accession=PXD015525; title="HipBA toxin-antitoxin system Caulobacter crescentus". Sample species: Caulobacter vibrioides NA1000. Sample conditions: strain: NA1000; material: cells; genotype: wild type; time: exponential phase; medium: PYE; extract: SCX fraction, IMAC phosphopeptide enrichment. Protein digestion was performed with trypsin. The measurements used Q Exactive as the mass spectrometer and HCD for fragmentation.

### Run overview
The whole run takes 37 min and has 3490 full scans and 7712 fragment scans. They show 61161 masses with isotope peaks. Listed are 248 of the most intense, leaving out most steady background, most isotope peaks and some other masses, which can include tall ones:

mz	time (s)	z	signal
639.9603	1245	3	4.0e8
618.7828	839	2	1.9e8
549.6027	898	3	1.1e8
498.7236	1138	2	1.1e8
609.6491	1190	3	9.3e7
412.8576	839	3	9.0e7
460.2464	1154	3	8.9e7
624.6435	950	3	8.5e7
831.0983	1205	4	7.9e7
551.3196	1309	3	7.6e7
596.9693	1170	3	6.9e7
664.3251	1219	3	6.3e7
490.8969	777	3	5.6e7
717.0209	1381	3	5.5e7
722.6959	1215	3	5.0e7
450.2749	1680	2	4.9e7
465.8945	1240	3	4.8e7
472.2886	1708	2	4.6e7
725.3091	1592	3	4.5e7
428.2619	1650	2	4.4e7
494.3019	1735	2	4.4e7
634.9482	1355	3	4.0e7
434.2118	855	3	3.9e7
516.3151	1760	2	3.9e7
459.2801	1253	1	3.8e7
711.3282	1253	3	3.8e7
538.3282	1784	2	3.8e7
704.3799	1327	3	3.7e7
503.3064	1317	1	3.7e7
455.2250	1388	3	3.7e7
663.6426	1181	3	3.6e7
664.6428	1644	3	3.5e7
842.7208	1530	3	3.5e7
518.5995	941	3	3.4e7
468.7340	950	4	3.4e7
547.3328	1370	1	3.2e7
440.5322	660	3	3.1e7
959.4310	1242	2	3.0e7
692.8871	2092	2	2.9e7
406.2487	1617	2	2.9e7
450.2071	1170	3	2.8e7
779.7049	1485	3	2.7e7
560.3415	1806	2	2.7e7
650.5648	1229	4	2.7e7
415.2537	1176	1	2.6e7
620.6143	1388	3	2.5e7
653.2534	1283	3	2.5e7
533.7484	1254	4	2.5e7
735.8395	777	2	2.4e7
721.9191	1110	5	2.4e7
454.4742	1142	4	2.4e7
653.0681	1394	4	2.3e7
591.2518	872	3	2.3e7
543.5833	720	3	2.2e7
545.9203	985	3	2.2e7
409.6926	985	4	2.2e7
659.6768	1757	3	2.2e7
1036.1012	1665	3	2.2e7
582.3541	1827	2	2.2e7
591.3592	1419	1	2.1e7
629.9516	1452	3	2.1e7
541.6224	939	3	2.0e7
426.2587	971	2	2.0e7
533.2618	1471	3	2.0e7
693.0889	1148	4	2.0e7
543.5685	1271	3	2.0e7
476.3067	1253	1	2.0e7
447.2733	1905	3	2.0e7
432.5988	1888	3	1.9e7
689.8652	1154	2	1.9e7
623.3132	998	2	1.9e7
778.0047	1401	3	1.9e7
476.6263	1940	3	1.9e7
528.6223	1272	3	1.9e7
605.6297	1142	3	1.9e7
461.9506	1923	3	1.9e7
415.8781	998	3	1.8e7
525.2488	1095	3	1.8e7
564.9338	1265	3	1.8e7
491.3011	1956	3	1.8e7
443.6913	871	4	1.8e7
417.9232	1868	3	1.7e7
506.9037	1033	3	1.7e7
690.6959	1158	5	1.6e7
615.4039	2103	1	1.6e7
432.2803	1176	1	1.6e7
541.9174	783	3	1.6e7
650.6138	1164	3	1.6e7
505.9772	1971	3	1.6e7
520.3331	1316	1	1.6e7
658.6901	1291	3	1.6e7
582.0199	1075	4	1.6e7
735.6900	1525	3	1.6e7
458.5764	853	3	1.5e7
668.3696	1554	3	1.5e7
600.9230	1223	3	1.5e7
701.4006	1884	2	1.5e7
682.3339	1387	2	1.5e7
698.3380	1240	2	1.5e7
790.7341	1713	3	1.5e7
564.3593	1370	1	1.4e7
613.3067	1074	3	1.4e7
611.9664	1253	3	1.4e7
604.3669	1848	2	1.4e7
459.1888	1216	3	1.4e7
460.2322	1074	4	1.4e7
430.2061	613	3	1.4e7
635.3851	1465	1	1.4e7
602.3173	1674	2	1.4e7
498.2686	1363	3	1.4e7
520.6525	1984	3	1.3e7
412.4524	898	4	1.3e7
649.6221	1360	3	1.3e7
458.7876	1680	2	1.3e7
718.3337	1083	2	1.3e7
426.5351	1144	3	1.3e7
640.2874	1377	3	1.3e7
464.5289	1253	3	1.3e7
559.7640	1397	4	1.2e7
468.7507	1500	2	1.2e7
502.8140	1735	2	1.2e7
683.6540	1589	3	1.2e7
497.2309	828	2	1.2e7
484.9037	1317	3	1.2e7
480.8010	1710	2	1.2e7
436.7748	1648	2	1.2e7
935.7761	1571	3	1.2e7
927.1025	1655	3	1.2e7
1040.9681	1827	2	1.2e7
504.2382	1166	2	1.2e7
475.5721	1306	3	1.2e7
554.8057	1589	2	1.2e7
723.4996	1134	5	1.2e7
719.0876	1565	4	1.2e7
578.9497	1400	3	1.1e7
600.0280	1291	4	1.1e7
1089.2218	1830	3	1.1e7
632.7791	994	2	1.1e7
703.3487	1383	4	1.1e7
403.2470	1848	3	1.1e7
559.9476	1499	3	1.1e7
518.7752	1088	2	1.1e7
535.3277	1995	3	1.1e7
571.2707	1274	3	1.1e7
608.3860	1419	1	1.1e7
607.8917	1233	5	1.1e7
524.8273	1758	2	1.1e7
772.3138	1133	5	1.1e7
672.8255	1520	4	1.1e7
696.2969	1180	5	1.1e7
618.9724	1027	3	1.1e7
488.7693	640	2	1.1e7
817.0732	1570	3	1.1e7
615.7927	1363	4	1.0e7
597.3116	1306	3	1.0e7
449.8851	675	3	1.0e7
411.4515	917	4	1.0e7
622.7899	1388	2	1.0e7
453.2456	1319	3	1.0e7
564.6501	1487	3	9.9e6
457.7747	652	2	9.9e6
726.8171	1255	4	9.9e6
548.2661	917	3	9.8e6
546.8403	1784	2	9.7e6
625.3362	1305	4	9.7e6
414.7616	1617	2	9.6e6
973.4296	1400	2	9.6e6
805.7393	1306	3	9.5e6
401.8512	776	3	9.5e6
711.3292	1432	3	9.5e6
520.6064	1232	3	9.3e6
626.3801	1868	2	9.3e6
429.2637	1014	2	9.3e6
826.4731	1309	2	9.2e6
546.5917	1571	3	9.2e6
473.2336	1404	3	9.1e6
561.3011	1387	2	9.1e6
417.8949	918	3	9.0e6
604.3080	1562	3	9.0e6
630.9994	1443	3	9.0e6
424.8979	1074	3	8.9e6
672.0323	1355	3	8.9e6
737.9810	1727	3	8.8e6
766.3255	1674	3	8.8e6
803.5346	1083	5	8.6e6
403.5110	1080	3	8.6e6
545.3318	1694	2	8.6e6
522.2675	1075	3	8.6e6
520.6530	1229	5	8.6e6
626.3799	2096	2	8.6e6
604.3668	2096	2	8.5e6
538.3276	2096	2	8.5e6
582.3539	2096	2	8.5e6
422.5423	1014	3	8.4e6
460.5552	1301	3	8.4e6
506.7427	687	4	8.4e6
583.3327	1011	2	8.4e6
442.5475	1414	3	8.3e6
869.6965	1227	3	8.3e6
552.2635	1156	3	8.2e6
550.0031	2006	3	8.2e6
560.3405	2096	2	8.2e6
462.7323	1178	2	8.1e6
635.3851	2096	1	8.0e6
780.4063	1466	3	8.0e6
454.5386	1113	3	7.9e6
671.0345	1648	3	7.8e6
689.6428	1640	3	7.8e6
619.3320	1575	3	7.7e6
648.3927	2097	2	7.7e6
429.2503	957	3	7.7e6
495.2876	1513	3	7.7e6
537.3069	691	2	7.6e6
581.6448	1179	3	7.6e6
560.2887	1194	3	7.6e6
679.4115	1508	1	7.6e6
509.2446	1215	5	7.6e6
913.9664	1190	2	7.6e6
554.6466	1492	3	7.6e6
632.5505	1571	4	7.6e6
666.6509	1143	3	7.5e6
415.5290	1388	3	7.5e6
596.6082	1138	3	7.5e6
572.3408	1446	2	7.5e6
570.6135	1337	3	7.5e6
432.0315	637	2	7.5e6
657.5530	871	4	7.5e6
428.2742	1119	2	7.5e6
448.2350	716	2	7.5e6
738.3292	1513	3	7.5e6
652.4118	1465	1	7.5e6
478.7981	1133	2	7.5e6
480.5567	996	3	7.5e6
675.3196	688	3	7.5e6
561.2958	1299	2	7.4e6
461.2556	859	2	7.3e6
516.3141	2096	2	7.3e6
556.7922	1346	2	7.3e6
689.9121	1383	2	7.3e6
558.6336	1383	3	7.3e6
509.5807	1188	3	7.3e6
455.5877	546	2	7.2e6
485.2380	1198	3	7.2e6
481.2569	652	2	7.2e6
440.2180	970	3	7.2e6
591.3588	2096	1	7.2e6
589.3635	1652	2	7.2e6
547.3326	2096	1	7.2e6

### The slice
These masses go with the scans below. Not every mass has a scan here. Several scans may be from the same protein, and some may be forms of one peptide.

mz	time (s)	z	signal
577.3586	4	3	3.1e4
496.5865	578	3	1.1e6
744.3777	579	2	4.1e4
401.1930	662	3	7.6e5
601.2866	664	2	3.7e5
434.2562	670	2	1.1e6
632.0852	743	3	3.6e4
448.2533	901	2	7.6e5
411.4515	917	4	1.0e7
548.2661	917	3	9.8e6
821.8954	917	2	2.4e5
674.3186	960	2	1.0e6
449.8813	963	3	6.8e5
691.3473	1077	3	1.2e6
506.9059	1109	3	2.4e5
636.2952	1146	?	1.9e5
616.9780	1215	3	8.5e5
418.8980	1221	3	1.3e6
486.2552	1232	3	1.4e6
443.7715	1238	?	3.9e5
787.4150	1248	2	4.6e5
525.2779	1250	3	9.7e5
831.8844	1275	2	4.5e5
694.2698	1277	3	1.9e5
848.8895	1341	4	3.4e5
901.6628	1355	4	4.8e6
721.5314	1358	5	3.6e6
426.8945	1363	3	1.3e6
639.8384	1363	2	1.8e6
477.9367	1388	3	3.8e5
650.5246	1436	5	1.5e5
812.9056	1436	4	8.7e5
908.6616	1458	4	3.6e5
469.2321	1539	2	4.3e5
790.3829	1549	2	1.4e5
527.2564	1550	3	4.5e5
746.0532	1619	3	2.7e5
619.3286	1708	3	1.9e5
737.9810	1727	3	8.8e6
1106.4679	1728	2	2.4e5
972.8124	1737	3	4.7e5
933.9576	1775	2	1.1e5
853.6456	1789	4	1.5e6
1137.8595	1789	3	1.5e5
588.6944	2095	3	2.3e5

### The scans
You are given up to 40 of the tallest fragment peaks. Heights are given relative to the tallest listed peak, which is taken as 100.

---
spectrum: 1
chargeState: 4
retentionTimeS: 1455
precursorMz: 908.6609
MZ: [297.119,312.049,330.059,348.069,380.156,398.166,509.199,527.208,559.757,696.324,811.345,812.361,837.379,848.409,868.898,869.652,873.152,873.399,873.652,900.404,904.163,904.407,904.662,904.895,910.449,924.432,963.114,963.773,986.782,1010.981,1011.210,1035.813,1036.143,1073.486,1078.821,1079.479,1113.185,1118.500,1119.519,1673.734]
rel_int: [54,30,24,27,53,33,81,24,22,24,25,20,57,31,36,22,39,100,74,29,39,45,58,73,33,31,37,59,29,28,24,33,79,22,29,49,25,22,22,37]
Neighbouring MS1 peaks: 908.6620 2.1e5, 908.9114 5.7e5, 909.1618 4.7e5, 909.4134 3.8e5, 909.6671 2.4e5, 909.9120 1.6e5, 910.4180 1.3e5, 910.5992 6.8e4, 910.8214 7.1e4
Explained peaks: 297.12 is b3; 380.16 is b4-H2O; 398.17 is b4; 509.20 is b5-H2O; 527.21 is b5; 559.76 is y10(2+); 696.32 is y6; 811.35 is y7; 837.38 is y15(2+); 848.41 is y23(3+); 873.15 is y33(4+); 873.40 is y33(4+) 13C; 873.65 is y33(4+) 13C2; 904.16 is precursor-H2O(4+); 904.41 is precursor-NH3(4+); 904.66 is precursor-NH3(4+) 13C; 924.43 is y8; 963.11 is y27(3+); 986.78 is y28(3+); 1035.81 is y29(3+); 1036.14 is y29(3+) 13C; 1078.82 is y30(3+); 1118.50 is y10; 1673.73 is y15
Assignment: (fo)-NPGTEFAGGDDHRGYALTAPLTEDGHIDEGEYAK (confidence 0.40)
From: Uncharacterized protein (CCNA_01520, A0A0H3C9L7), if the peptide is right

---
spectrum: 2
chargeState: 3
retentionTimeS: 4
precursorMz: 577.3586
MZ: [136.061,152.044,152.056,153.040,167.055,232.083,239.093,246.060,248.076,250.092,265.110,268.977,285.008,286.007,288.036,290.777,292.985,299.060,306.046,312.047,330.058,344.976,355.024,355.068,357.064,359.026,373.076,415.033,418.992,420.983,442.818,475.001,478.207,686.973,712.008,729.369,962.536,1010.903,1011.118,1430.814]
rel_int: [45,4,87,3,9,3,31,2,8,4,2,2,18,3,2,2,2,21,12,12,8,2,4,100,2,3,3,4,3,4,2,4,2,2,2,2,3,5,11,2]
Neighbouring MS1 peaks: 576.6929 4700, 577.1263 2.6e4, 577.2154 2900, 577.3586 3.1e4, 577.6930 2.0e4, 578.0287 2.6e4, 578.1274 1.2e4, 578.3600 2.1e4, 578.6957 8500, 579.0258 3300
Explained peaks: no ion series assigned
Assignment: no peptide assigned

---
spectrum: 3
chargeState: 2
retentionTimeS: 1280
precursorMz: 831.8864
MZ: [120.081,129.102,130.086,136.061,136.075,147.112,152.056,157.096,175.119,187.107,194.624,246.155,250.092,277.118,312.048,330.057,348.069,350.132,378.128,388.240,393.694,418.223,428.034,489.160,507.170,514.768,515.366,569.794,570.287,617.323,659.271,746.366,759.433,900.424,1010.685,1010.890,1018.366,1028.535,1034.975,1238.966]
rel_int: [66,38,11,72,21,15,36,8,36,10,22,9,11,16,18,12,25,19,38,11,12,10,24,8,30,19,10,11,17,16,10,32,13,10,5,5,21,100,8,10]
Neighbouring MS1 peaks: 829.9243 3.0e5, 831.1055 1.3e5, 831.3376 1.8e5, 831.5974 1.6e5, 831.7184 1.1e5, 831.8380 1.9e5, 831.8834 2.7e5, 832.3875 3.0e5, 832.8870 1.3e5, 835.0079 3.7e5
Explained peaks: 120.08 is imm. F; 129.10 is y1-H2O; 130.09 is y1-NH3; 147.11 is y1; 277.12 is int(FE); 350.13 is a3; 378.13 is b3; 489.16 is b4-H2O; 507.17 is b4; 514.77 is y9(2+); 515.37 is y4; 569.79 is y10-H2O(2+); 570.29 is y10-NH3(2+); 759.43 is y6; 1028.54 is y9
Assignment: (fo)-SDFEQPGDEDVLRK (confidence 0.35)
From: DUF1476 domain-containing protein (CCNA_02575, A0A0H3CAW0), if the peptide is right

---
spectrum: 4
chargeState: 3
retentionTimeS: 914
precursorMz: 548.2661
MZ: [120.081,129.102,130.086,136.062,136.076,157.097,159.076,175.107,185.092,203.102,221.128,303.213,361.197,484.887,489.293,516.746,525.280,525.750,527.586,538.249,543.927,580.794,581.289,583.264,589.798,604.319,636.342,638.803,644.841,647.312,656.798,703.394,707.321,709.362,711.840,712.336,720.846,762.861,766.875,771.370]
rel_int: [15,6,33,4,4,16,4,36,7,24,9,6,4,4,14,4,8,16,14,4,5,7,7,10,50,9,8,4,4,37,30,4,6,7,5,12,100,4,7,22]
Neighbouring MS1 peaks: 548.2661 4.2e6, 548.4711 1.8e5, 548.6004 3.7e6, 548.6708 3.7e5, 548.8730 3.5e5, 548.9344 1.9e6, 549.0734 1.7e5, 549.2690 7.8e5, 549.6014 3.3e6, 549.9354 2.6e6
Explained peaks: 120.08 is imm. F; 129.10 is y1-H2O; 130.09 is y1-NH3; 175.11 is a2; 185.09 is b2-H2O; 203.10 is b2; 303.21 is y2; 525.28 is y8(2+); 580.79 is y9-H2O(2+); 581.29 is y9-NH3(2+); 589.80 is y9(2+); 636.34 is y5; 638.80 is y10-NH3(2+); 647.31 is y10(2+); 711.84 is y11-H2O(2+); 712.34 is y11-NH3(2+); 720.85 is y11(2+); 762.86 is y12-NH3(2+); 771.37 is y12(2+)
Assignment: TTFDEREQGFERK (confidence 0.99)
From: DUF1476 domain-containing protein (CCNA_02575, A0A0H3CAW0)

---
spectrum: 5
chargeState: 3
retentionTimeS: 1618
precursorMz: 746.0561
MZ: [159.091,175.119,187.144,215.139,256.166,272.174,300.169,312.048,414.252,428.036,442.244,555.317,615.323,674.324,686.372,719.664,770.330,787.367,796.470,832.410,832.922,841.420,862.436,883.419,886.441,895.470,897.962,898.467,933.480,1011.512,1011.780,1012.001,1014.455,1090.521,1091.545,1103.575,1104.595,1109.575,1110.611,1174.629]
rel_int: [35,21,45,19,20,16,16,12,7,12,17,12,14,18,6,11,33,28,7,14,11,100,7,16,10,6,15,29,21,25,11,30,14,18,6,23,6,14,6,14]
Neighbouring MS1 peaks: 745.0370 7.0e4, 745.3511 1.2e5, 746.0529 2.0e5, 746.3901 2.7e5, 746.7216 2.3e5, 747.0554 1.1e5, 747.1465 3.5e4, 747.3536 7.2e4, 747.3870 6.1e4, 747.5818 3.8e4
Explained peaks: 159.09 is imm. W; 175.12 is y1; 256.17 is b3; 272.17 is int(LW-CO); 300.17 is int(LW); 414.25 is a4; 442.24 is b4; 615.32 is y5-H2O; 832.41 is y16-H2O(2+); 841.42 is y16(2+); 862.44 is y7; 897.96 is y17(2+); 898.47 is y17(2+) 13C; 933.48 is y8; 1103.58 is y10; 1174.63 is y11
Assignment: AALWLPGTDHAGIATQMVVER (confidence 0.90)
From: Valine--tRNA ligase (valS, Q9A8N3)

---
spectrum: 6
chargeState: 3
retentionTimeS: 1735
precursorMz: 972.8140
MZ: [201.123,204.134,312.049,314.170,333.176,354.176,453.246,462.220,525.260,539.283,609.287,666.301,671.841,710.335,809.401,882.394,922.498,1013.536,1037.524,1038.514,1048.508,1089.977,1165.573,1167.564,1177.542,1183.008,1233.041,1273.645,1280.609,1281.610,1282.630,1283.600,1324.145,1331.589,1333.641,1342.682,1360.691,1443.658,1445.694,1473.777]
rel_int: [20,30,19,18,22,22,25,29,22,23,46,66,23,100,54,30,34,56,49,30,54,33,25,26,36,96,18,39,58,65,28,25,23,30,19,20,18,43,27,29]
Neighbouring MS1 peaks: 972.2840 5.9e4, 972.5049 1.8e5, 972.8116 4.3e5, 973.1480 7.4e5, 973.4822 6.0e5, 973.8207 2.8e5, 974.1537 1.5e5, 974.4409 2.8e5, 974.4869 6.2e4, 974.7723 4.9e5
Explained peaks: 201.12 is int(VT); 204.13 is y2; 333.18 is y3; 354.18 is b4-H2O; 453.25 is b5-H2O; 462.22 is y4; 609.29 is y5; 671.84 is b13-H2O(2+); 710.34 is y6; 809.40 is y7; 922.50 is y8; 1013.54 is b10; 1037.52 is y9; 1165.57 is y10; 1273.65 is b12; 1280.61 is y11; 1281.61 is y11 13C; 1342.68 is b13-H2O; 1360.69 is b13; 1443.66 is y12; 1473.78 is b14
Assignment: GNVTVIGRESPYSLYDQDLVTFEEGK (confidence 0.99)
From: Argininosuccinate synthase (argG, B8GXL9)

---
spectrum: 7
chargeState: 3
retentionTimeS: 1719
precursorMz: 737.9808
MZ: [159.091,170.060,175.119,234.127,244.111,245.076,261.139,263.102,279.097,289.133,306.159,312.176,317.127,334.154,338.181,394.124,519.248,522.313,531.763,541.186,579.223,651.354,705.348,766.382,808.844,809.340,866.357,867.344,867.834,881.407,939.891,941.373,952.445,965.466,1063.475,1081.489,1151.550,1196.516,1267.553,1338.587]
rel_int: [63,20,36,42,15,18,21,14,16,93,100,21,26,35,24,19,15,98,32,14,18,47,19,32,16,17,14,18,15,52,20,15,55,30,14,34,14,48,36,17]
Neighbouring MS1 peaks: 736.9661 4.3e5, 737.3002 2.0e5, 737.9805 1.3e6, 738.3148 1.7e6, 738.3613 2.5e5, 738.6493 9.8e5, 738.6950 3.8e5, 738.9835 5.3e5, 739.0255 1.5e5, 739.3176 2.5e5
Explained peaks: 159.09 is imm. W; 175.12 is y1; 245.08 is int(DE); 263.10 is int(FD); 279.10 is int(DY); 306.16 is a2; 312.18 is y2; 334.15 is b2; 394.12 is int(DYD); 522.31 is y4; 651.35 is y5; 766.38 is y6; 808.84 is y14(2+); 809.34 is y14(2+) 13C; 866.36 is y15(2+); 881.41 is y7; 939.89 is y16(2+); 952.45 is y8; 1063.48 is y9-H2O; 1081.49 is y9; 1196.52 is y10; 1267.55 is y11; 1338.59 is y12
Assignment: WFFDYDAADEADDEPLHR (confidence 0.99)
From: Uncharacterized protein (CCNA_01520, A0A0H3C9L7)
Looks chimeric with: ESFLLHYNFPPYSVGETGR (3+), giving 519.25 is y5; 705.35 is y7; 965.47 is y9; 1151.55 is b9

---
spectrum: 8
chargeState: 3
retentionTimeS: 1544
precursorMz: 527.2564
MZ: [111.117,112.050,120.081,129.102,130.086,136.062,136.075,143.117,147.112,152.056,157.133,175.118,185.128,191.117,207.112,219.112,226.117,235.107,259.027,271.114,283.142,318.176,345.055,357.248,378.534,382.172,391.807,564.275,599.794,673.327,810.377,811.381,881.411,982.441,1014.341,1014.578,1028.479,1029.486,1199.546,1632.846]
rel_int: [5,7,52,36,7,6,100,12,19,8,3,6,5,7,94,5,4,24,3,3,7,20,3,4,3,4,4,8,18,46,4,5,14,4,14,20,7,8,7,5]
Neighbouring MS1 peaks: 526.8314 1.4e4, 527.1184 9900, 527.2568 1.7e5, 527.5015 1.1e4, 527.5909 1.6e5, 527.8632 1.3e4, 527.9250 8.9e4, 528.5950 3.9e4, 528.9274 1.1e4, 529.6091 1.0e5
Explained peaks: 120.08 is imm. F; 129.10 is y1-H2O; 130.09 is y1-NH3; 136.08 is imm. Y; 147.11 is y1; 191.12 is int(FA-CO); 207.11 is a2; 219.11 is int(FA); 235.11 is b2; 318.18 is y3; 382.17 is b3; 564.28 is y9(2+); 599.79 is y10(2+); 673.33 is y11(2+)
Assignment: AYFAYFRDLDGNK (confidence 0.90)
From: Glyoxalase family protein (CCNA_00157, A0A0H3C5B2)

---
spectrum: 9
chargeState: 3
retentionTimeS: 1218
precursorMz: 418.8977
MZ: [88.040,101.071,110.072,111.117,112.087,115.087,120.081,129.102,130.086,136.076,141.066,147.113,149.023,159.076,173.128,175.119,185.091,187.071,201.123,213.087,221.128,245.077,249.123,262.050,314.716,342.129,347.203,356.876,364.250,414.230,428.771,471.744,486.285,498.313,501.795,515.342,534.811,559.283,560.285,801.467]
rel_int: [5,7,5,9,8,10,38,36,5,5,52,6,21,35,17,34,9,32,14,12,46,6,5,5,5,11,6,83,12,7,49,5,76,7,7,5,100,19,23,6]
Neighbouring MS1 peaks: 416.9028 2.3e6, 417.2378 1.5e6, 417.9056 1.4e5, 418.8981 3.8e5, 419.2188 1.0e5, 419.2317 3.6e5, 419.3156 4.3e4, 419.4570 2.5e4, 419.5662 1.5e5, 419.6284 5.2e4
Explained peaks: 88.04 is imm. D; 112.09 is imm. R-NH3; 159.08 is a2; 175.12 is y1; 185.09 is int(DP-CO); 187.07 is b2; 213.09 is int(DP); 245.08 is int(DE); 314.72 is y5(2+); 342.13 is int(PDE); 356.88 is y9(3+); 364.25 is y6(2+); 428.77 is y7(2+); 486.29 is y8(2+); 498.31 is y4-NH3; 515.34 is y4; 534.81 is y9(2+)
Assignment: ADPDEVLALRR (confidence 0.99)
From: Lumazine-binding domain protein (CCNA_00889, A0A0H3C5U5)

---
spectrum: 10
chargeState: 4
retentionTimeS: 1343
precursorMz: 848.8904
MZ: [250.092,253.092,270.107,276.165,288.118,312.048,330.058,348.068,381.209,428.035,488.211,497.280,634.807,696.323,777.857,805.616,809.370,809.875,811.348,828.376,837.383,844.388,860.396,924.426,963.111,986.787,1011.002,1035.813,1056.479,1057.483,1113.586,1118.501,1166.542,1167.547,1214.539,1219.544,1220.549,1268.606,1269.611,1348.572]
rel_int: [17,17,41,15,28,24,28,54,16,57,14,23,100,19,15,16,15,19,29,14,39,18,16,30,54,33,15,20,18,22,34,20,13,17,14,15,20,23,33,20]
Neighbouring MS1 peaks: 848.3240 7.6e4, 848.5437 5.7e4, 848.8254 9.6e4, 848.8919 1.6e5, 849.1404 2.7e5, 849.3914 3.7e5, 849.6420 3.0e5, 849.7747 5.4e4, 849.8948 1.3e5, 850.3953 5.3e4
Explained peaks: 270.11 is b3-H2O; 288.12 is b3; 381.21 is y3; 488.21 is b5-H2O; 696.32 is y6; 809.37 is y30(4+); 811.35 is y7; 828.38 is y15-H2O(2+); 837.38 is y15(2+); 844.39 is precursor-H2O(4+); 860.40 is b17(2+); 924.43 is y8; 963.11 is y27(3+); 986.79 is y28(3+); 1035.81 is y29(3+); 1118.50 is y10; 1166.54 is b23(2+)
Assignment: GTEFAGGDDHRGYALTAPLTEDGHIDEGEYAK (confidence 0.90)
From: Uncharacterized protein (CCNA_01520, A0A0H3C9L7)

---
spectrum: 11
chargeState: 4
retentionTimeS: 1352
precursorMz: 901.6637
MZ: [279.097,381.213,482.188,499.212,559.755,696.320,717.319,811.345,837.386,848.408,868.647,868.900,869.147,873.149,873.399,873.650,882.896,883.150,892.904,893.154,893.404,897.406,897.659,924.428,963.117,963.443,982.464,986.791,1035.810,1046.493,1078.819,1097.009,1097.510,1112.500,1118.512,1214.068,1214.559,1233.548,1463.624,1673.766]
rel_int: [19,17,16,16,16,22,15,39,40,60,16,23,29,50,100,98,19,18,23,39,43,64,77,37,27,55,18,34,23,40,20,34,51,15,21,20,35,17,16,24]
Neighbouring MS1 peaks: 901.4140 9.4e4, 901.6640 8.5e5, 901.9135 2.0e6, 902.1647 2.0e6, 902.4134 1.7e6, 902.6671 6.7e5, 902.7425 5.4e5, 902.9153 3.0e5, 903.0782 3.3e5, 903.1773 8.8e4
Compared with scan 10, this peptide measures about 211.09 Da heavier. Recurring here: that scan's y6, y7, y8, y10, y15(2+), y27(3+), y28(3+) and y29(3+). Moved by the same mass: that scan's b3 to 499.21 (b5 here).
Explained peaks: 381.21 is y3; 482.19 is b5-NH3; 499.21 is b5; 559.76 is y10(2+); 696.32 is y6; 717.32 is b7; 811.35 is y7; 837.39 is y15(2+); 848.41 is y23(3+); 873.15 is y33(4+); 873.40 is y33(4+) 13C; 873.65 is y33(4+) 13C2; 897.41 is precursor-NH3(4+); 897.66 is precursor-NH3(4+) 13C; 924.43 is y8; 963.12 is y27(3+); 963.44 is y27(3+) 13C; 986.79 is y28(3+); 1035.81 is y29(3+); 1078.82 is y30(3+); 1097.01 is y20(2+); 1097.51 is y20(2+) 13C; 1112.50 is y31(3+); 1118.51 is y10; 1233.55 is y11; 1463.62 is y13; 1673.77 is y15
Assignment: NPGTEFAGGDDHRGYALTAPLTEDGHIDEGEYAK (confidence 0.90)
From: Uncharacterized protein (CCNA_01520, A0A0H3C9L7)

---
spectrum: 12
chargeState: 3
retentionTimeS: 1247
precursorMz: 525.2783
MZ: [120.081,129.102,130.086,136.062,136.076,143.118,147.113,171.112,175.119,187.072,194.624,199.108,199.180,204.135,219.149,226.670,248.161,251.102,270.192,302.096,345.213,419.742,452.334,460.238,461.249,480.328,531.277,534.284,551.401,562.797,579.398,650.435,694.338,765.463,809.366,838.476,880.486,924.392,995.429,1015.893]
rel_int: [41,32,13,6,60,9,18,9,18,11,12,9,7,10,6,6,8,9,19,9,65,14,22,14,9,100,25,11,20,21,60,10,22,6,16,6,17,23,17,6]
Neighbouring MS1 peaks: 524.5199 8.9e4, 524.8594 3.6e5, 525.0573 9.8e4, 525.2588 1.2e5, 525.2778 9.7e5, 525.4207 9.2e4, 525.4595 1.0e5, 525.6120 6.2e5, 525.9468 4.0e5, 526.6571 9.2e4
Explained peaks: 129.10 is y1-H2O; 130.09 is y1-NH3; 136.08 is imm. Y; 143.12 is int(VA-CO); 147.11 is y1; 171.11 is int(VA); 175.12 is b3-H2O(2+); 187.07 is int(AD); 199.11 is int(PT); 248.16 is y2; 270.19 is b2; 302.10 is int(ADD); 345.21 is y3; 452.33 is a4; 460.24 is y4; 480.33 is b4; 531.28 is y5; 551.40 is a5; 579.40 is b5; 650.44 is b6; 694.34 is y6; 765.46 is b7; 809.37 is y7; 880.49 is b8; 924.39 is y8; 995.43 is y9
Assignment: RIPIVADDYADPTK (confidence 0.99)
From: Valine--tRNA ligase (valS, Q9A8N3)

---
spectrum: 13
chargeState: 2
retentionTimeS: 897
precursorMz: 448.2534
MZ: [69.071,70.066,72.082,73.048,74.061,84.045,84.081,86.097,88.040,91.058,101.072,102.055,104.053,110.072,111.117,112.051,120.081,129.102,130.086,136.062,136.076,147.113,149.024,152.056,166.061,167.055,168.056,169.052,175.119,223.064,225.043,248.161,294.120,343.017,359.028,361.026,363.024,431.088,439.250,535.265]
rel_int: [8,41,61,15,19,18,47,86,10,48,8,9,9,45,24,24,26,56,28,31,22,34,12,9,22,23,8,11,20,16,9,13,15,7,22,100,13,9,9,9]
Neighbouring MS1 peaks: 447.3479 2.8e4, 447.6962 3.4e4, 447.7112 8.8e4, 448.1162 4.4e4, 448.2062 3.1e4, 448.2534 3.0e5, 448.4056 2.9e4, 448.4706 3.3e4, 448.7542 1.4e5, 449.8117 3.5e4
Explained peaks: 74.06 is imm. T; 84.05 is imm. Q-NH3; 84.08 is imm. K-NH3; 86.10 is imm. L/I; 101.07 is imm. Q; 110.07 is imm. H; 129.10 is y1-H2O; 130.09 is y1-NH3; 147.11 is y1; 166.06 is b1; 248.16 is y2; 294.12 is b2; 439.25 is precursor-H2O(2+); 535.27 is b4
Assignment: (fo)-HQIQITK (confidence 0.90)
From: Argininosuccinate synthase (argG, B8GXL9)

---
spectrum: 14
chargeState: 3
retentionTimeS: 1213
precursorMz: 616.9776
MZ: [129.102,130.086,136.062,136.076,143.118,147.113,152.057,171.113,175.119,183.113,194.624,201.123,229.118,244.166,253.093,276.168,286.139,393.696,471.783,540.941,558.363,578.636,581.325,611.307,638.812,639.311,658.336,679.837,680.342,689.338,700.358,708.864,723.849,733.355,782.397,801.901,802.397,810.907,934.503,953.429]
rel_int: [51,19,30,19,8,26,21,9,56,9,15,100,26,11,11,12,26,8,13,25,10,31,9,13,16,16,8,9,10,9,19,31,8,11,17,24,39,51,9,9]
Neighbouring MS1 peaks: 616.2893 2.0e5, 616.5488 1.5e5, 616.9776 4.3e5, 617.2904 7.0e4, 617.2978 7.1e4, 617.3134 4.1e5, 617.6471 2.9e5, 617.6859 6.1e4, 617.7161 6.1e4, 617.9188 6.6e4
Explained peaks: 143.12 is int(LG-CO); 171.11 is int(LG); 175.12 is y1; 201.12 is a2; 229.12 is b2; 286.14 is b3; 471.78 is y7(2+); 540.94 is y13(3+); 578.64 is y14(3+); 611.31 is precursor-NH3(3+); 658.34 is y10(2+); 708.86 is y11(2+); 782.40 is y12(2+); 801.90 is y13-H2O(2+); 802.40 is y13-NH3(2+); 810.91 is y13(2+)
Assignment: DLGFTEEDRVENIRR (confidence 0.90)
From: Multifunctional fusion protein (cysC, A0A0H3C9Q7)

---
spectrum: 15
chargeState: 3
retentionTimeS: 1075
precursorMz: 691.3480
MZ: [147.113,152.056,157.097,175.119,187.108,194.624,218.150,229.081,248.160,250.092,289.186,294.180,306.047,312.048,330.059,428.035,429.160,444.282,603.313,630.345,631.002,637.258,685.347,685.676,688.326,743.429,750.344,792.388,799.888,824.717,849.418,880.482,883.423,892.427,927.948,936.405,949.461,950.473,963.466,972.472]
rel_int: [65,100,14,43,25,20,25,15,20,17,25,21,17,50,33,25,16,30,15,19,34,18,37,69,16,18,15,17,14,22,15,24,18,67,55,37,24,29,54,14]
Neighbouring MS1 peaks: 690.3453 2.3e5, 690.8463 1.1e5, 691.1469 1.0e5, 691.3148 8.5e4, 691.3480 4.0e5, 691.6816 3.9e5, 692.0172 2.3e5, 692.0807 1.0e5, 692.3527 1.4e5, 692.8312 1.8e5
Explained peaks: 147.11 is y1; 218.15 is y2; 289.19 is y3; 685.35 is precursor-H2O(3+); 685.68 is precursor-NH3(3+); 792.39 is b13(2+); 799.89 is y14-NH3(2+); 849.42 is y15-NH3(2+); 883.42 is b15-H2O(2+); 892.43 is b15(2+); 927.95 is b16(2+); 963.47 is b17(2+)
Assignment: EEVVEENRERLAEAEAAK (confidence 0.60)
From: Valine--tRNA ligase (valS, Q9A8N3), if the peptide is right

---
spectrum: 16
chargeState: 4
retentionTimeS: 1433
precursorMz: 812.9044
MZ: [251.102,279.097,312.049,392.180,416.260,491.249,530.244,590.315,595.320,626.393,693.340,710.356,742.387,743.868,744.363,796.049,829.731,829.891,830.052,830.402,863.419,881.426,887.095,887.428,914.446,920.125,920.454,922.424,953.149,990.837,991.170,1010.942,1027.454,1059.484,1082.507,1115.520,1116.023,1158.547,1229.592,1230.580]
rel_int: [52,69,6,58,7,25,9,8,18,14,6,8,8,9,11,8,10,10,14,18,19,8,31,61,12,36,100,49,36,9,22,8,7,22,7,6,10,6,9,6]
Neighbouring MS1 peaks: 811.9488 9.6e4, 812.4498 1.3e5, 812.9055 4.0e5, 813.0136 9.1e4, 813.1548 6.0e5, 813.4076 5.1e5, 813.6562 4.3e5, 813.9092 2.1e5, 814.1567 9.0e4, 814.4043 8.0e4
Explained peaks: 251.10 is a2; 279.10 is b2; 392.18 is b3; 491.25 is b4; 530.24 is y8(2+); 590.32 is b5; 595.32 is y4; 693.34 is y12(2+); 710.36 is y5; 743.87 is y13(2+); 796.05 is y21(3+); 829.73 is y22(3+); 829.89 is y15(2+); 863.42 is y23(3+); 887.10 is y24(3+); 887.43 is y24(3+) 13C; 920.13 is y25(3+); 920.45 is y25(3+) 13C; 922.42 is y7; 953.15 is y26(3+); 990.84 is y27(3+); 991.17 is y27(3+) 13C; 1059.48 is y8; 1115.52 is y20(2+); 1116.02 is y20(2+) 13C; 1158.55 is y9; 1229.59 is y10
Assignment: DYIVVATTRPETMLGDTGVAVHPDDERYK (confidence 0.99)
From: Valine--tRNA ligase (valS, Q9A8N3)

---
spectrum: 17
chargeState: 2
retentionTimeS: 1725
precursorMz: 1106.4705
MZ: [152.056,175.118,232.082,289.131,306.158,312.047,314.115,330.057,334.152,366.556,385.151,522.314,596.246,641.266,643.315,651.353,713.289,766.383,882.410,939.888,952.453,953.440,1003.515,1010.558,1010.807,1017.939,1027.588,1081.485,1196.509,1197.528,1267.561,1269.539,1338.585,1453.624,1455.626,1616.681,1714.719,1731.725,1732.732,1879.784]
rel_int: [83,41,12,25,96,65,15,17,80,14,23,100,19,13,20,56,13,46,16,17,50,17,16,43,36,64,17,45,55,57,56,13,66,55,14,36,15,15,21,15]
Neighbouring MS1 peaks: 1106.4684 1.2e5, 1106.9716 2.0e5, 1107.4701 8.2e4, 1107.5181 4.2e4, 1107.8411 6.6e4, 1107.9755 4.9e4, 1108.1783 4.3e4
The same neutral mass as scan 7, in a different charge state and at about the same time. Shared peaks include that scan's y5, y6, y8, y9, y10, y11, y12 and y16(2+).
Explained peaks: 175.12 is y1; 306.16 is a2; 334.15 is b2; 522.31 is y4; 596.25 is b4; 651.35 is y5; 766.38 is y6; 939.89 is y16(2+); 952.45 is y8; 1081.49 is y9; 1196.51 is y10; 1267.56 is y11; 1338.59 is y12; 1453.62 is y13; 1616.68 is y14; 1731.73 is y15; 1732.73 is y15 13C
Assignment: WFFDYDAADEADDEPLHR (confidence 0.99)
From: Uncharacterized protein (CCNA_01520, A0A0H3C9L7)

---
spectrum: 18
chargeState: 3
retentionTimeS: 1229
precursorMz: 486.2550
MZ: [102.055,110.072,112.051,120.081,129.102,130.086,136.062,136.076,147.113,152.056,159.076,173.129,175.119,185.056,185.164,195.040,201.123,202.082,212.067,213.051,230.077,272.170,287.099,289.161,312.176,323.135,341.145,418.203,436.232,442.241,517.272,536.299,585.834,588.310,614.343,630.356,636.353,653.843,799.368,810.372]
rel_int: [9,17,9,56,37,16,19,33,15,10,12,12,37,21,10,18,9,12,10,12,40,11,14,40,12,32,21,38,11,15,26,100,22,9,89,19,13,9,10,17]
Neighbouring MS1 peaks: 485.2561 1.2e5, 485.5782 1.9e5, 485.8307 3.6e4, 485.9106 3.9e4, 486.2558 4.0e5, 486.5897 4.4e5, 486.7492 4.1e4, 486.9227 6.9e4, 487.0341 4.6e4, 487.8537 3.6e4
Explained peaks: 102.06 is imm. E; 175.12 is y1; 202.08 is a2; 212.07 is b2-H2O; 213.05 is b2-NH3; 230.08 is b2; 287.10 is b3; 289.16 is y2; 418.20 is y3; 442.24 is int(GRLD); 517.27 is y4; 536.30 is y9(2+); 585.83 is y10(2+); 614.34 is y11(2+); 630.36 is y5; 810.37 is b8-NH3
Assignment: DNGVGRLDLVENR (confidence 0.99)
From: Argininosuccinate synthase (argG, B8GXL9)

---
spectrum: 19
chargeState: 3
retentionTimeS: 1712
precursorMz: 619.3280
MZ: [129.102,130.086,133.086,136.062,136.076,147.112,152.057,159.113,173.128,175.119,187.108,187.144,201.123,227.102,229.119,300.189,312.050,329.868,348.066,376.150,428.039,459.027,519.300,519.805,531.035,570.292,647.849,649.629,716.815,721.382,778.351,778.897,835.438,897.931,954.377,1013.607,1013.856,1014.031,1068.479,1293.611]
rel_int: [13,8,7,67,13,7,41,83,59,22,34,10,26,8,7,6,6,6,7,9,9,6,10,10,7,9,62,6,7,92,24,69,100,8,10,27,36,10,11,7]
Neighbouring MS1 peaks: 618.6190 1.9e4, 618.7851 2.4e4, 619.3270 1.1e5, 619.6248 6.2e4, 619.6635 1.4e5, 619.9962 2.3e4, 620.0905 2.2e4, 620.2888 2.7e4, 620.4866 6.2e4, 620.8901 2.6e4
Explained peaks: 136.08 is imm. Y; 159.11 is a2; 175.12 is y1; 187.11 is b2; 201.12 is int(LD-CO); 227.10 is int(EP); 229.12 is int(LD); 300.19 is b3; 519.30 is y8(2+); 519.81 is y8(2+) 13C; 647.85 is y11(2+); 721.38 is y12(2+); 778.90 is y13(2+); 835.44 is y14(2+)
Assignment: SVLDFGAEPSRVFLYR (confidence 0.90)
From: Acetylglutamate kinase (CCNA_03597, A0A0H3CCM0)

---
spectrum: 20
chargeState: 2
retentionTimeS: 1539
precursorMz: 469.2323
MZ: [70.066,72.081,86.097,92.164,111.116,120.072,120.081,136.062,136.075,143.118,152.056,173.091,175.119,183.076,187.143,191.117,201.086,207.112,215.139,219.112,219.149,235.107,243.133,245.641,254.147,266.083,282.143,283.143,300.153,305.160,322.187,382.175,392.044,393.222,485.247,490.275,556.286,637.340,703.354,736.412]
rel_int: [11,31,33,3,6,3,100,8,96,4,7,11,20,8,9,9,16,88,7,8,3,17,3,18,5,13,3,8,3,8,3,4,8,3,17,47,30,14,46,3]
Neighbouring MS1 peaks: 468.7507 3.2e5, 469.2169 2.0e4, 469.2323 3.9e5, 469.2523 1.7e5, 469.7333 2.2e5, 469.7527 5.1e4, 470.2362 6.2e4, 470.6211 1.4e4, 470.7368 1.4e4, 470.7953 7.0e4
Explained peaks: 120.08 is imm. F; 136.08 is imm. Y; 175.12 is y1; 191.12 is int(FA-CO); 207.11 is a2; 219.11 is int(FA); 235.11 is b2; 305.16 is y2-NH3; 322.19 is y2; 382.18 is b3; 485.25 is y3; 556.29 is y4; 703.35 is y5
Assignment: AYFAYFR (confidence 0.99)
From: Glyoxalase family protein (CCNA_00157, A0A0H3C5B2)

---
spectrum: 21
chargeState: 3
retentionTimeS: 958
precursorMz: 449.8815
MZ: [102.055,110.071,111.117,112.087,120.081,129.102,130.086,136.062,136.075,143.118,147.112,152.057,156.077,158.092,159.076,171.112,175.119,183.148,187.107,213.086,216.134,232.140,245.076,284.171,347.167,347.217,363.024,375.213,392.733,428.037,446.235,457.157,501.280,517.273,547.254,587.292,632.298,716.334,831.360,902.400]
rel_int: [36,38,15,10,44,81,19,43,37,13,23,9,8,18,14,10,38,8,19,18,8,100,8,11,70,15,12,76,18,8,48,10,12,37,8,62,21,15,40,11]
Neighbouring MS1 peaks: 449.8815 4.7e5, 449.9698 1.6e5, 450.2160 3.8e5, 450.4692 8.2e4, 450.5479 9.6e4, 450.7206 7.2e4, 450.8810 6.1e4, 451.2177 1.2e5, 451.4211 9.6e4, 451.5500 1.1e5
Explained peaks: 102.06 is imm. E; 112.09 is imm. R-NH3; 120.08 is imm. F; 143.12 is int(AV-CO); 158.09 is y1-NH3; 171.11 is int(AV); 175.12 is y1; 213.09 is int(PD); 232.14 is y2; 245.08 is int(DE); 347.17 is y3; 347.22 is a3; 375.21 is b3; 446.24 is y4; 457.16 is int(PDED); 517.27 is y5; 587.29 is b5; 632.30 is y6; 716.33 is b6; 831.36 is b7; 902.40 is b8
Assignment: RFAPDEDAVDGR (confidence 0.99)
From: Uncharacterized protein (CCNA_01520, A0A0H3C9L7)

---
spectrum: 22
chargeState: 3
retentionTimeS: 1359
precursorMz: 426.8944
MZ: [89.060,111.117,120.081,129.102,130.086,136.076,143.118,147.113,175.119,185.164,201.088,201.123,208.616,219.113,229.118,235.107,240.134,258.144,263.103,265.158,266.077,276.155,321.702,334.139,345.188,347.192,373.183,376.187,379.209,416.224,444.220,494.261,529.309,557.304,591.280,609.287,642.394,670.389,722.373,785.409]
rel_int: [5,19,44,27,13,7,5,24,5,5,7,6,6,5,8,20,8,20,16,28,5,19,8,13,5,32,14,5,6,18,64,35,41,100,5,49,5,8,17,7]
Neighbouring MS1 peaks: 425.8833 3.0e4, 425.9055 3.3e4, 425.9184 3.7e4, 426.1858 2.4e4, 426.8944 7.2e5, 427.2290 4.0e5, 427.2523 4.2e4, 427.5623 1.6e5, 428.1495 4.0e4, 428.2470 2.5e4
Explained peaks: 120.08 is imm. F; 129.10 is y1-H2O; 130.09 is y1-NH3; 147.11 is y1; 201.09 is int(EA); 201.12 is int(LD-CO); 219.11 is int(FA); 229.12 is int(LD); 235.11 is int(DF-CO); 258.14 is y2-H2O; 263.10 is int(DF); 276.16 is y2; 334.14 is int(DFA); 345.19 is a3; 347.19 is y3; 373.18 is b3; 376.19 is int(LDF); 416.22 is a4; 444.22 is b4; 494.26 is y4; 529.31 is a5; 557.30 is b5; 591.28 is y5-H2O; 609.29 is y5; 642.39 is a6; 670.39 is b6; 722.37 is y6; 785.41 is b7
Assignment: SREALLDFAEK (confidence 0.99)
From: Argininosuccinate synthase (argG, B8GXL9)

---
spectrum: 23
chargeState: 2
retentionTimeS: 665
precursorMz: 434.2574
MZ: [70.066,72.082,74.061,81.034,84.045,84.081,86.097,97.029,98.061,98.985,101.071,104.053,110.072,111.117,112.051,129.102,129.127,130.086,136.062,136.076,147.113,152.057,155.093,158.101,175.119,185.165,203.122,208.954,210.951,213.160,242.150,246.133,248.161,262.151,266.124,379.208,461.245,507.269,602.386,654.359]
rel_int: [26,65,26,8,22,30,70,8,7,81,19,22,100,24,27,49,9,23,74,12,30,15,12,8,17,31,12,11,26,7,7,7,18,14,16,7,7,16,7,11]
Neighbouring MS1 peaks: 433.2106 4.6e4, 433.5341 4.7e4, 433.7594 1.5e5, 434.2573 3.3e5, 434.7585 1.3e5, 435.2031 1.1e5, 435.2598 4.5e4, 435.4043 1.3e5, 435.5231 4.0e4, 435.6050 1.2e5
Against scan 13, the neutral mass is about 27.99 Da lighter. Shared peaks include that scan's y1 and y2. Shifted by that mass: scan 13's b2 to 266.12, b4 to 507.27.
Explained peaks: 74.06 is imm. T; 84.05 is imm. Q-NH3; 84.08 is imm. K-NH3; 86.10 is imm. L/I; 101.07 is imm. Q; 110.07 is imm. H; 129.10 is y1-H2O; 130.09 is y1-NH3; 147.11 is y1; 248.16 is y2; 266.12 is b2; 379.21 is b3; 507.27 is b4; 602.39 is y5
Assignment: HQIQITK (confidence 0.99)
From: Argininosuccinate synthase (argG, B8GXL9)

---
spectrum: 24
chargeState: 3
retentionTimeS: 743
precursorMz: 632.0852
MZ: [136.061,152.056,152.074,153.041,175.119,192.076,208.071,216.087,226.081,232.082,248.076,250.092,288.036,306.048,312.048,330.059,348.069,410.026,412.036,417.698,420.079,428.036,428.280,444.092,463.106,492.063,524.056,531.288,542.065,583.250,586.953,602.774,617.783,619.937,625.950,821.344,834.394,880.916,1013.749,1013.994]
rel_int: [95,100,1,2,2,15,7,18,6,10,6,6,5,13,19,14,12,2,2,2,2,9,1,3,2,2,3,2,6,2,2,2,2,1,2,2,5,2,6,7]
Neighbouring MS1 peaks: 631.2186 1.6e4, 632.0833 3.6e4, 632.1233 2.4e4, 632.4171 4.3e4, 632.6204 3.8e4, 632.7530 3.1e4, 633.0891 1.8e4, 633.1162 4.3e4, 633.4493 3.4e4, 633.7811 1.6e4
Explained peaks: no ion series assigned
Assignment: no peptide assigned

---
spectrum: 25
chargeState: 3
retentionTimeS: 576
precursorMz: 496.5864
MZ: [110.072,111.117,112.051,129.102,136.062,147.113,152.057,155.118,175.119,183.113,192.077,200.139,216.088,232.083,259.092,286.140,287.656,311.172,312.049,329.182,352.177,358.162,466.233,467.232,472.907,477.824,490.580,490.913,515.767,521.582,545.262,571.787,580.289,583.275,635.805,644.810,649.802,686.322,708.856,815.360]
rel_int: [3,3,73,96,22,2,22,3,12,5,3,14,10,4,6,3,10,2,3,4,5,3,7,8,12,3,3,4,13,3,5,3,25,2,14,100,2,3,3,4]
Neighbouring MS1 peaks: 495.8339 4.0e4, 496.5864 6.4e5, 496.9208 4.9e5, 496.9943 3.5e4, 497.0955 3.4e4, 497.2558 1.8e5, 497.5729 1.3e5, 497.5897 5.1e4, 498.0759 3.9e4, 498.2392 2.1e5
Explained peaks: 175.12 is y1; 183.11 is b2-NH3; 200.14 is b2; 259.09 is int(EE); 287.66 is y4(2+); 311.17 is b3-H2O; 329.18 is b3; 352.18 is y5(2+); 358.16 is int(EEV); 466.23 is y7(2+); 472.91 is y11(3+); 490.58 is precursor-H2O(3+); 490.91 is precursor-NH3(3+); 515.77 is y8(2+); 580.29 is y9(2+); 635.81 is y10-H2O(2+); 644.81 is y10(2+); 686.32 is y5-NH3; 708.86 is y11(2+); 815.36 is y6-NH3
Assignment: AKEEVVEENRER (confidence 0.99)
From: Valine--tRNA ligase (valS, Q9A8N3)

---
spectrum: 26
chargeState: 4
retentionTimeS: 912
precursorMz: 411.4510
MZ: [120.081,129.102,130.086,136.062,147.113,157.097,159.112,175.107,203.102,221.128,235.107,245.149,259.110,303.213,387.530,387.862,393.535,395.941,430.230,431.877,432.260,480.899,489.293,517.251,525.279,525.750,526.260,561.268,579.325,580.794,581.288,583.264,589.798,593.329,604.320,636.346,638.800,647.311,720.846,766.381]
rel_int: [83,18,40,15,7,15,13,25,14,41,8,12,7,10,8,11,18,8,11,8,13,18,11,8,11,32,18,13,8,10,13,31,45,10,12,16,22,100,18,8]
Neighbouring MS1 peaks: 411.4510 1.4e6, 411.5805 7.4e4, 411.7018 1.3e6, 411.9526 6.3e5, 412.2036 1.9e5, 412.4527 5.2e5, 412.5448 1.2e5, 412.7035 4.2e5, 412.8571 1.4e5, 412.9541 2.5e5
Same neutral mass as scan 4, in a different charge state and at about the same time. The peaks in common include that scan's b2, y2, y5, y8(2+), y9(2+), y10(2+) and y11(2+).
Explained peaks: 120.08 is imm. F; 129.10 is y1-H2O; 130.09 is y1-NH3; 147.11 is y1; 175.11 is a2; 203.10 is b2; 303.21 is y2; 393.54 is y9(3+); 431.88 is y10(3+); 432.26 is y3; 480.90 is y11(3+); 525.28 is y8(2+); 579.33 is y4; 580.79 is y9-H2O(2+); 581.29 is y9-NH3(2+); 589.80 is y9(2+); 636.35 is y5; 638.80 is y10-NH3(2+); 647.31 is y10(2+); 720.85 is y11(2+)
Assignment: TTFDEREQGFERK (confidence 0.99)
From: DUF1476 domain-containing protein (CCNA_02575, A0A0H3CAW0)

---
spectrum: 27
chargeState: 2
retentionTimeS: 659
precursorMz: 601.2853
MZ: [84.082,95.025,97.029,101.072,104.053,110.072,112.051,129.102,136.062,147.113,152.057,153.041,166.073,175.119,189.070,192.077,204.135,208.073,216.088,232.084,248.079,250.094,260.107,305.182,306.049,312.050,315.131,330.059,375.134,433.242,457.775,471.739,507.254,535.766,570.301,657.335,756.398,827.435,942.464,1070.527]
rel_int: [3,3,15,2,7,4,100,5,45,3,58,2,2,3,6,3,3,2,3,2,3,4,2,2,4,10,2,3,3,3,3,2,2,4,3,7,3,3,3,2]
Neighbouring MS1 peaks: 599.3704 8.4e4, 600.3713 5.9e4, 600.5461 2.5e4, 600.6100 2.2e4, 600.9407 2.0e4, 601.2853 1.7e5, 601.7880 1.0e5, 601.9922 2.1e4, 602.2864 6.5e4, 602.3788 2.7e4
Explained peaks: 84.08 is imm. K-NH3; 104.05 is imm. M; 110.07 is imm. H; 129.10 is y1-H2O; 147.11 is y1; 189.07 is b2; 204.14 is y2; 260.11 is b3; 305.18 is y3; 375.13 is b4; 433.24 is y5; 471.74 is y10(2+); 507.25 is y11(2+); 535.77 is y12(2+); 570.30 is y6; 657.34 is y7; 756.40 is y8; 827.44 is y9; 942.46 is y10; 1070.53 is y12
Assignment: MGADAVSHGATGK (confidence 0.99)
From: Argininosuccinate synthase (argG, B8GXL9)

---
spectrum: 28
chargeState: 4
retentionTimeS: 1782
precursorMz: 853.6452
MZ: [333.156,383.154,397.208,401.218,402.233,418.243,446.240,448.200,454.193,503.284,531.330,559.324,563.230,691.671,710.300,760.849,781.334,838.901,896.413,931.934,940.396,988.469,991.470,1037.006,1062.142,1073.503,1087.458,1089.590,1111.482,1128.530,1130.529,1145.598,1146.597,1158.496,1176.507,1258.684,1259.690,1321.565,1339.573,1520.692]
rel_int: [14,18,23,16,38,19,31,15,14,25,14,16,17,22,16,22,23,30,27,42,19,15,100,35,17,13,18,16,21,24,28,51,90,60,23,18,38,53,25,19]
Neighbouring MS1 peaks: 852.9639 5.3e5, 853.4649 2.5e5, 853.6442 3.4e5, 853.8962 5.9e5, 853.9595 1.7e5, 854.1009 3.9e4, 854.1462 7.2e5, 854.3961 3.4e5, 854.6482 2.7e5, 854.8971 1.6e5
Explained peaks: 383.15 is b4-H2O; 397.21 is int(PLAD); 448.20 is y4; 454.19 is b5-H2O; 563.23 is y5; 691.67 is y19(3+); 710.30 is y6; 760.85 is y13(2+); 781.33 is y7; 838.90 is y15(2+); 896.41 is y16(2+); 931.93 is y17(2+); 940.40 is b8-H2O; 988.47 is y18(2+); 991.47 is y9; 1037.01 is y19(2+); 1087.46 is b9-H2O; 1128.53 is y10; 1158.50 is b10-H2O; 1176.51 is b10; 1321.57 is b11-H2O; 1339.57 is b11; 1520.69 is y13
Assignment: EVDGAYWHFAYPLADGVTYQHPIAFDEDGK (confidence 0.90)
From: Valine--tRNA ligase (valS, Q9A8N3)

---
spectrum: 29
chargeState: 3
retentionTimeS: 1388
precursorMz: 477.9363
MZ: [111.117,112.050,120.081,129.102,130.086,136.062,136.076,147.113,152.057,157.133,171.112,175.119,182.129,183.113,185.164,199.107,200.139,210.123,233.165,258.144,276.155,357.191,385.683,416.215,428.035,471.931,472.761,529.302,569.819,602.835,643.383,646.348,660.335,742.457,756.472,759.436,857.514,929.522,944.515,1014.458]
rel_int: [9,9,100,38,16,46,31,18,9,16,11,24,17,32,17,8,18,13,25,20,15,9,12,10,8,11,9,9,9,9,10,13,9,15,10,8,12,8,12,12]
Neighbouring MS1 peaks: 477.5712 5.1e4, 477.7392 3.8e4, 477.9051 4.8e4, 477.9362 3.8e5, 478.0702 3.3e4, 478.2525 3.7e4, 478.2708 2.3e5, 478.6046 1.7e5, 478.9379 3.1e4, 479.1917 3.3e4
Explained peaks: 120.08 is imm. F; 129.10 is y1-H2O; 130.09 is y1-NH3; 147.11 is y1; 200.14 is a2; 210.12 is b2-H2O; 258.14 is y2-H2O; 276.16 is y2; 357.19 is b3-H2O; 471.93 is precursor-H2O(3+); 472.76 is y8(2+); 529.30 is y9(2+); 569.82 is b10-H2O(2+); 602.84 is y10(2+); 646.35 is y5; 759.44 is y6; 944.52 is y8
Assignment: QVFINALVRDEK (confidence 0.99)
From: Valine--tRNA ligase (valS, Q9A8N3)

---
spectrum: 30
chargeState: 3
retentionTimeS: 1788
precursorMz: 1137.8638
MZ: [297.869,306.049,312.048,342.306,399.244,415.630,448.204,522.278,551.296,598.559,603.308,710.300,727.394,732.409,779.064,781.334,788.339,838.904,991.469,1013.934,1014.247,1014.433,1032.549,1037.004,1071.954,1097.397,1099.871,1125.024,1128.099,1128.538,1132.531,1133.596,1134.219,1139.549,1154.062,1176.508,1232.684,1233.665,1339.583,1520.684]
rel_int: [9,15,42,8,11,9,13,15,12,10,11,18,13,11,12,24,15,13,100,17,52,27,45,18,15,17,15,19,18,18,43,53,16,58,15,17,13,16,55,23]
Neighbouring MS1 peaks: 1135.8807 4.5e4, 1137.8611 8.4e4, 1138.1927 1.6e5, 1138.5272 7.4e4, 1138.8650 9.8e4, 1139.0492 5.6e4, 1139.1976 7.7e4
The same neutral mass as scan 28, at another charge and at about the same time. Shared peaks include that scan's y4, y6, y7, y9, y10, y13, y15(2+) and y19(2+).
Explained peaks: 448.20 is y4; 710.30 is y6; 781.33 is y7; 838.90 is y15(2+); 991.47 is y9; 1037.00 is y19(2+); 1128.54 is y10; 1154.06 is y21(2+); 1176.51 is b10; 1339.58 is b11; 1520.68 is y13
Assignment: EVDGAYWHFAYPLADGVTYQHPIAFDEDGK (confidence 0.90)
From: Valine--tRNA ligase (valS, Q9A8N3)

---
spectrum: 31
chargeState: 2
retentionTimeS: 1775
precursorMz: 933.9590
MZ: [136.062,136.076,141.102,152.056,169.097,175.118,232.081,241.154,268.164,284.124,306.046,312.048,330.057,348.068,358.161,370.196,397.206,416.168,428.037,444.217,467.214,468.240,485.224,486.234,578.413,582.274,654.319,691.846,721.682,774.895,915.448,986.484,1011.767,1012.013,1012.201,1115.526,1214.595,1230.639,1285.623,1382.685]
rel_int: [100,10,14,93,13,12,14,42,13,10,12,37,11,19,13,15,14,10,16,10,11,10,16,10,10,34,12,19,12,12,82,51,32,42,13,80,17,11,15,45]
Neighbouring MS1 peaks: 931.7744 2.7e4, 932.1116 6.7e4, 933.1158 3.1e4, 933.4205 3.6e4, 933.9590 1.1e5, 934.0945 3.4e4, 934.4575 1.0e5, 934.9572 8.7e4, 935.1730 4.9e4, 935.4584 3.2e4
Explained peaks: 141.10 is int(PA-CO); 169.10 is int(PA); 175.12 is y1; 241.15 is b2; 268.16 is int(PAV); 284.12 is int(DPA); 358.16 is int(LED); 370.20 is b3; 397.21 is int(PAVE); 467.21 is b4-H2O; 468.24 is int(PAVEA); 485.22 is b4; 582.27 is b5; 691.85 is y12(2+); 915.45 is y7; 986.48 is y8; 1115.53 is y9; 1214.60 is y10; 1285.62 is y11; 1382.69 is y12
Assignment: (fo)-VLEDPAVEAPEFVHMR (confidence 0.70)
From: Argininosuccinate synthase (argG, B8GXL9), if the peptide is right

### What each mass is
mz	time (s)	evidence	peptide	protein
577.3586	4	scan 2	unassigned	-
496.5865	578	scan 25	AKEEVVEENRER	valS
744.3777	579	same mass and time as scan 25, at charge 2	AKEEVVEENRER	valS
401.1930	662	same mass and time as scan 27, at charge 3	MGADAVSHGATGK	argG
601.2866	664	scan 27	MGADAVSHGATGK	argG
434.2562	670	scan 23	HQIQITK	argG
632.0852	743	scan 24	unassigned	-
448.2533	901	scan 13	(fo)-HQIQITK	argG
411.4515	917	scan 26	TTFDEREQGFERK	DUF1476 domain-containing protein (A0A0H3CAW0)
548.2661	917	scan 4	TTFDEREQGFERK	DUF1476 domain-containing protein (A0A0H3CAW0)
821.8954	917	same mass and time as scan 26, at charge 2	TTFDEREQGFERK	DUF1476 domain-containing protein (A0A0H3CAW0)
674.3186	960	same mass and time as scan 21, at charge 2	RFAPDEDAVDGR	Uncharacterized protein (A0A0H3C9L7)
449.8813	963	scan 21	RFAPDEDAVDGR	Uncharacterized protein (A0A0H3C9L7)
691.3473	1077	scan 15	EEVVEENRERLAEAEAAK (uncertain)	valS, if the peptide is right
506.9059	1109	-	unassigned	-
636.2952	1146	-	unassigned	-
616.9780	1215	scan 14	DLGFTEEDRVENIRR	cysC
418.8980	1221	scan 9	ADPDEVLALRR	Lumazine-binding domain protein (A0A0H3C5U5)
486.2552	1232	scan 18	DNGVGRLDLVENR	argG
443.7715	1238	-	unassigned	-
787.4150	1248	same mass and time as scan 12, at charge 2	RIPIVADDYADPTK	valS
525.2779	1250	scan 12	RIPIVADDYADPTK	valS
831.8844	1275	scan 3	(fo)-SDFEQPGDEDVLRK (only a guess)	DUF1476 domain-containing protein (A0A0H3CAW0), if the peptide is right
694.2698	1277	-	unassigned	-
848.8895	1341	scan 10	GTEFAGGDDHRGYALTAPLTEDGHIDEGEYAK	Uncharacterized protein (A0A0H3C9L7)
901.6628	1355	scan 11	NPGTEFAGGDDHRGYALTAPLTEDGHIDEGEYAK	Uncharacterized protein (A0A0H3C9L7)
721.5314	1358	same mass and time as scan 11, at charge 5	NPGTEFAGGDDHRGYALTAPLTEDGHIDEGEYAK	Uncharacterized protein (A0A0H3C9L7)
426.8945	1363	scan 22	SREALLDFAEK	argG
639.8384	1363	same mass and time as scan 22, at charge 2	SREALLDFAEK	argG
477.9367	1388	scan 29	QVFINALVRDEK	valS
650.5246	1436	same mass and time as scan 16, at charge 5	DYIVVATTRPETMLGDTGVAVHPDDERYK	valS
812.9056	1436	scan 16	DYIVVATTRPETMLGDTGVAVHPDDERYK	valS
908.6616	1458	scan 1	(fo)-NPGTEFAGGDDHRGYALTAPLTEDGHIDEGEYAK (only a guess)	Uncharacterized protein (A0A0H3C9L7), if the peptide is right
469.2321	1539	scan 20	AYFAYFR	Glyoxalase family protein (A0A0H3C5B2)
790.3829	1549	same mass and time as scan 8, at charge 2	AYFAYFRDLDGNK	Glyoxalase family protein (A0A0H3C5B2)
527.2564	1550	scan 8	AYFAYFRDLDGNK	Glyoxalase family protein (A0A0H3C5B2)
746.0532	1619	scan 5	AALWLPGTDHAGIATQMVVER	valS
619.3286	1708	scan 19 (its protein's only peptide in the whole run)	SVLDFGAEPSRVFLYR	Acetylglutamate kinase (A0A0H3CCM0) (rests on one peptide)
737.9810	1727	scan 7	WFFDYDAADEADDEPLHR	Uncharacterized protein (A0A0H3C9L7)
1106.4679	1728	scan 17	WFFDYDAADEADDEPLHR	Uncharacterized protein (A0A0H3C9L7)
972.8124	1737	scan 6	GNVTVIGRESPYSLYDQDLVTFEEGK	argG
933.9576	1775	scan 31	(fo)-VLEDPAVEAPEFVHMR (uncertain)	argG, if the peptide is right
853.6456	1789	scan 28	EVDGAYWHFAYPLADGVTYQHPIAFDEDGK	valS
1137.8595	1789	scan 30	EVDGAYWHFAYPLADGVTYQHPIAFDEDGK	valS
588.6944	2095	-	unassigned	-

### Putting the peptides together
- Scans 5, 12, 16, 25, 28, 29 and 30: 6 peptides of Valine--tRNA ligase (valS, Q9A8N3). These scans cover residues 73-93, 193-222, 230-258, 273-286, 534-545 and 873-884 of its 906 residues. Scan 15 may belong here too.
- Scans 6, 13, 18, 22, 23 and 27: 5 peptides of Argininosuccinate synthase (argG, B8GXL9). These scans cover residues 114-126, 157-174, 258-270 and 354-379 of its 408 residues. Scan 31 may belong here too.
- Scans 7, 10, 11, 17 and 21: 4 peptides of Uncharacterized protein (CCNA_01520, A0A0H3C9L7). These scans cover residues 13-46, 55-66 and 74-91 of its 124 residues. Scan 1 may belong here too.
- Scans 8 and 20: 2 peptides of Glyoxalase family protein (CCNA_00157, A0A0H3C5B2). These scans cover residues 104-116 of its 123 residues.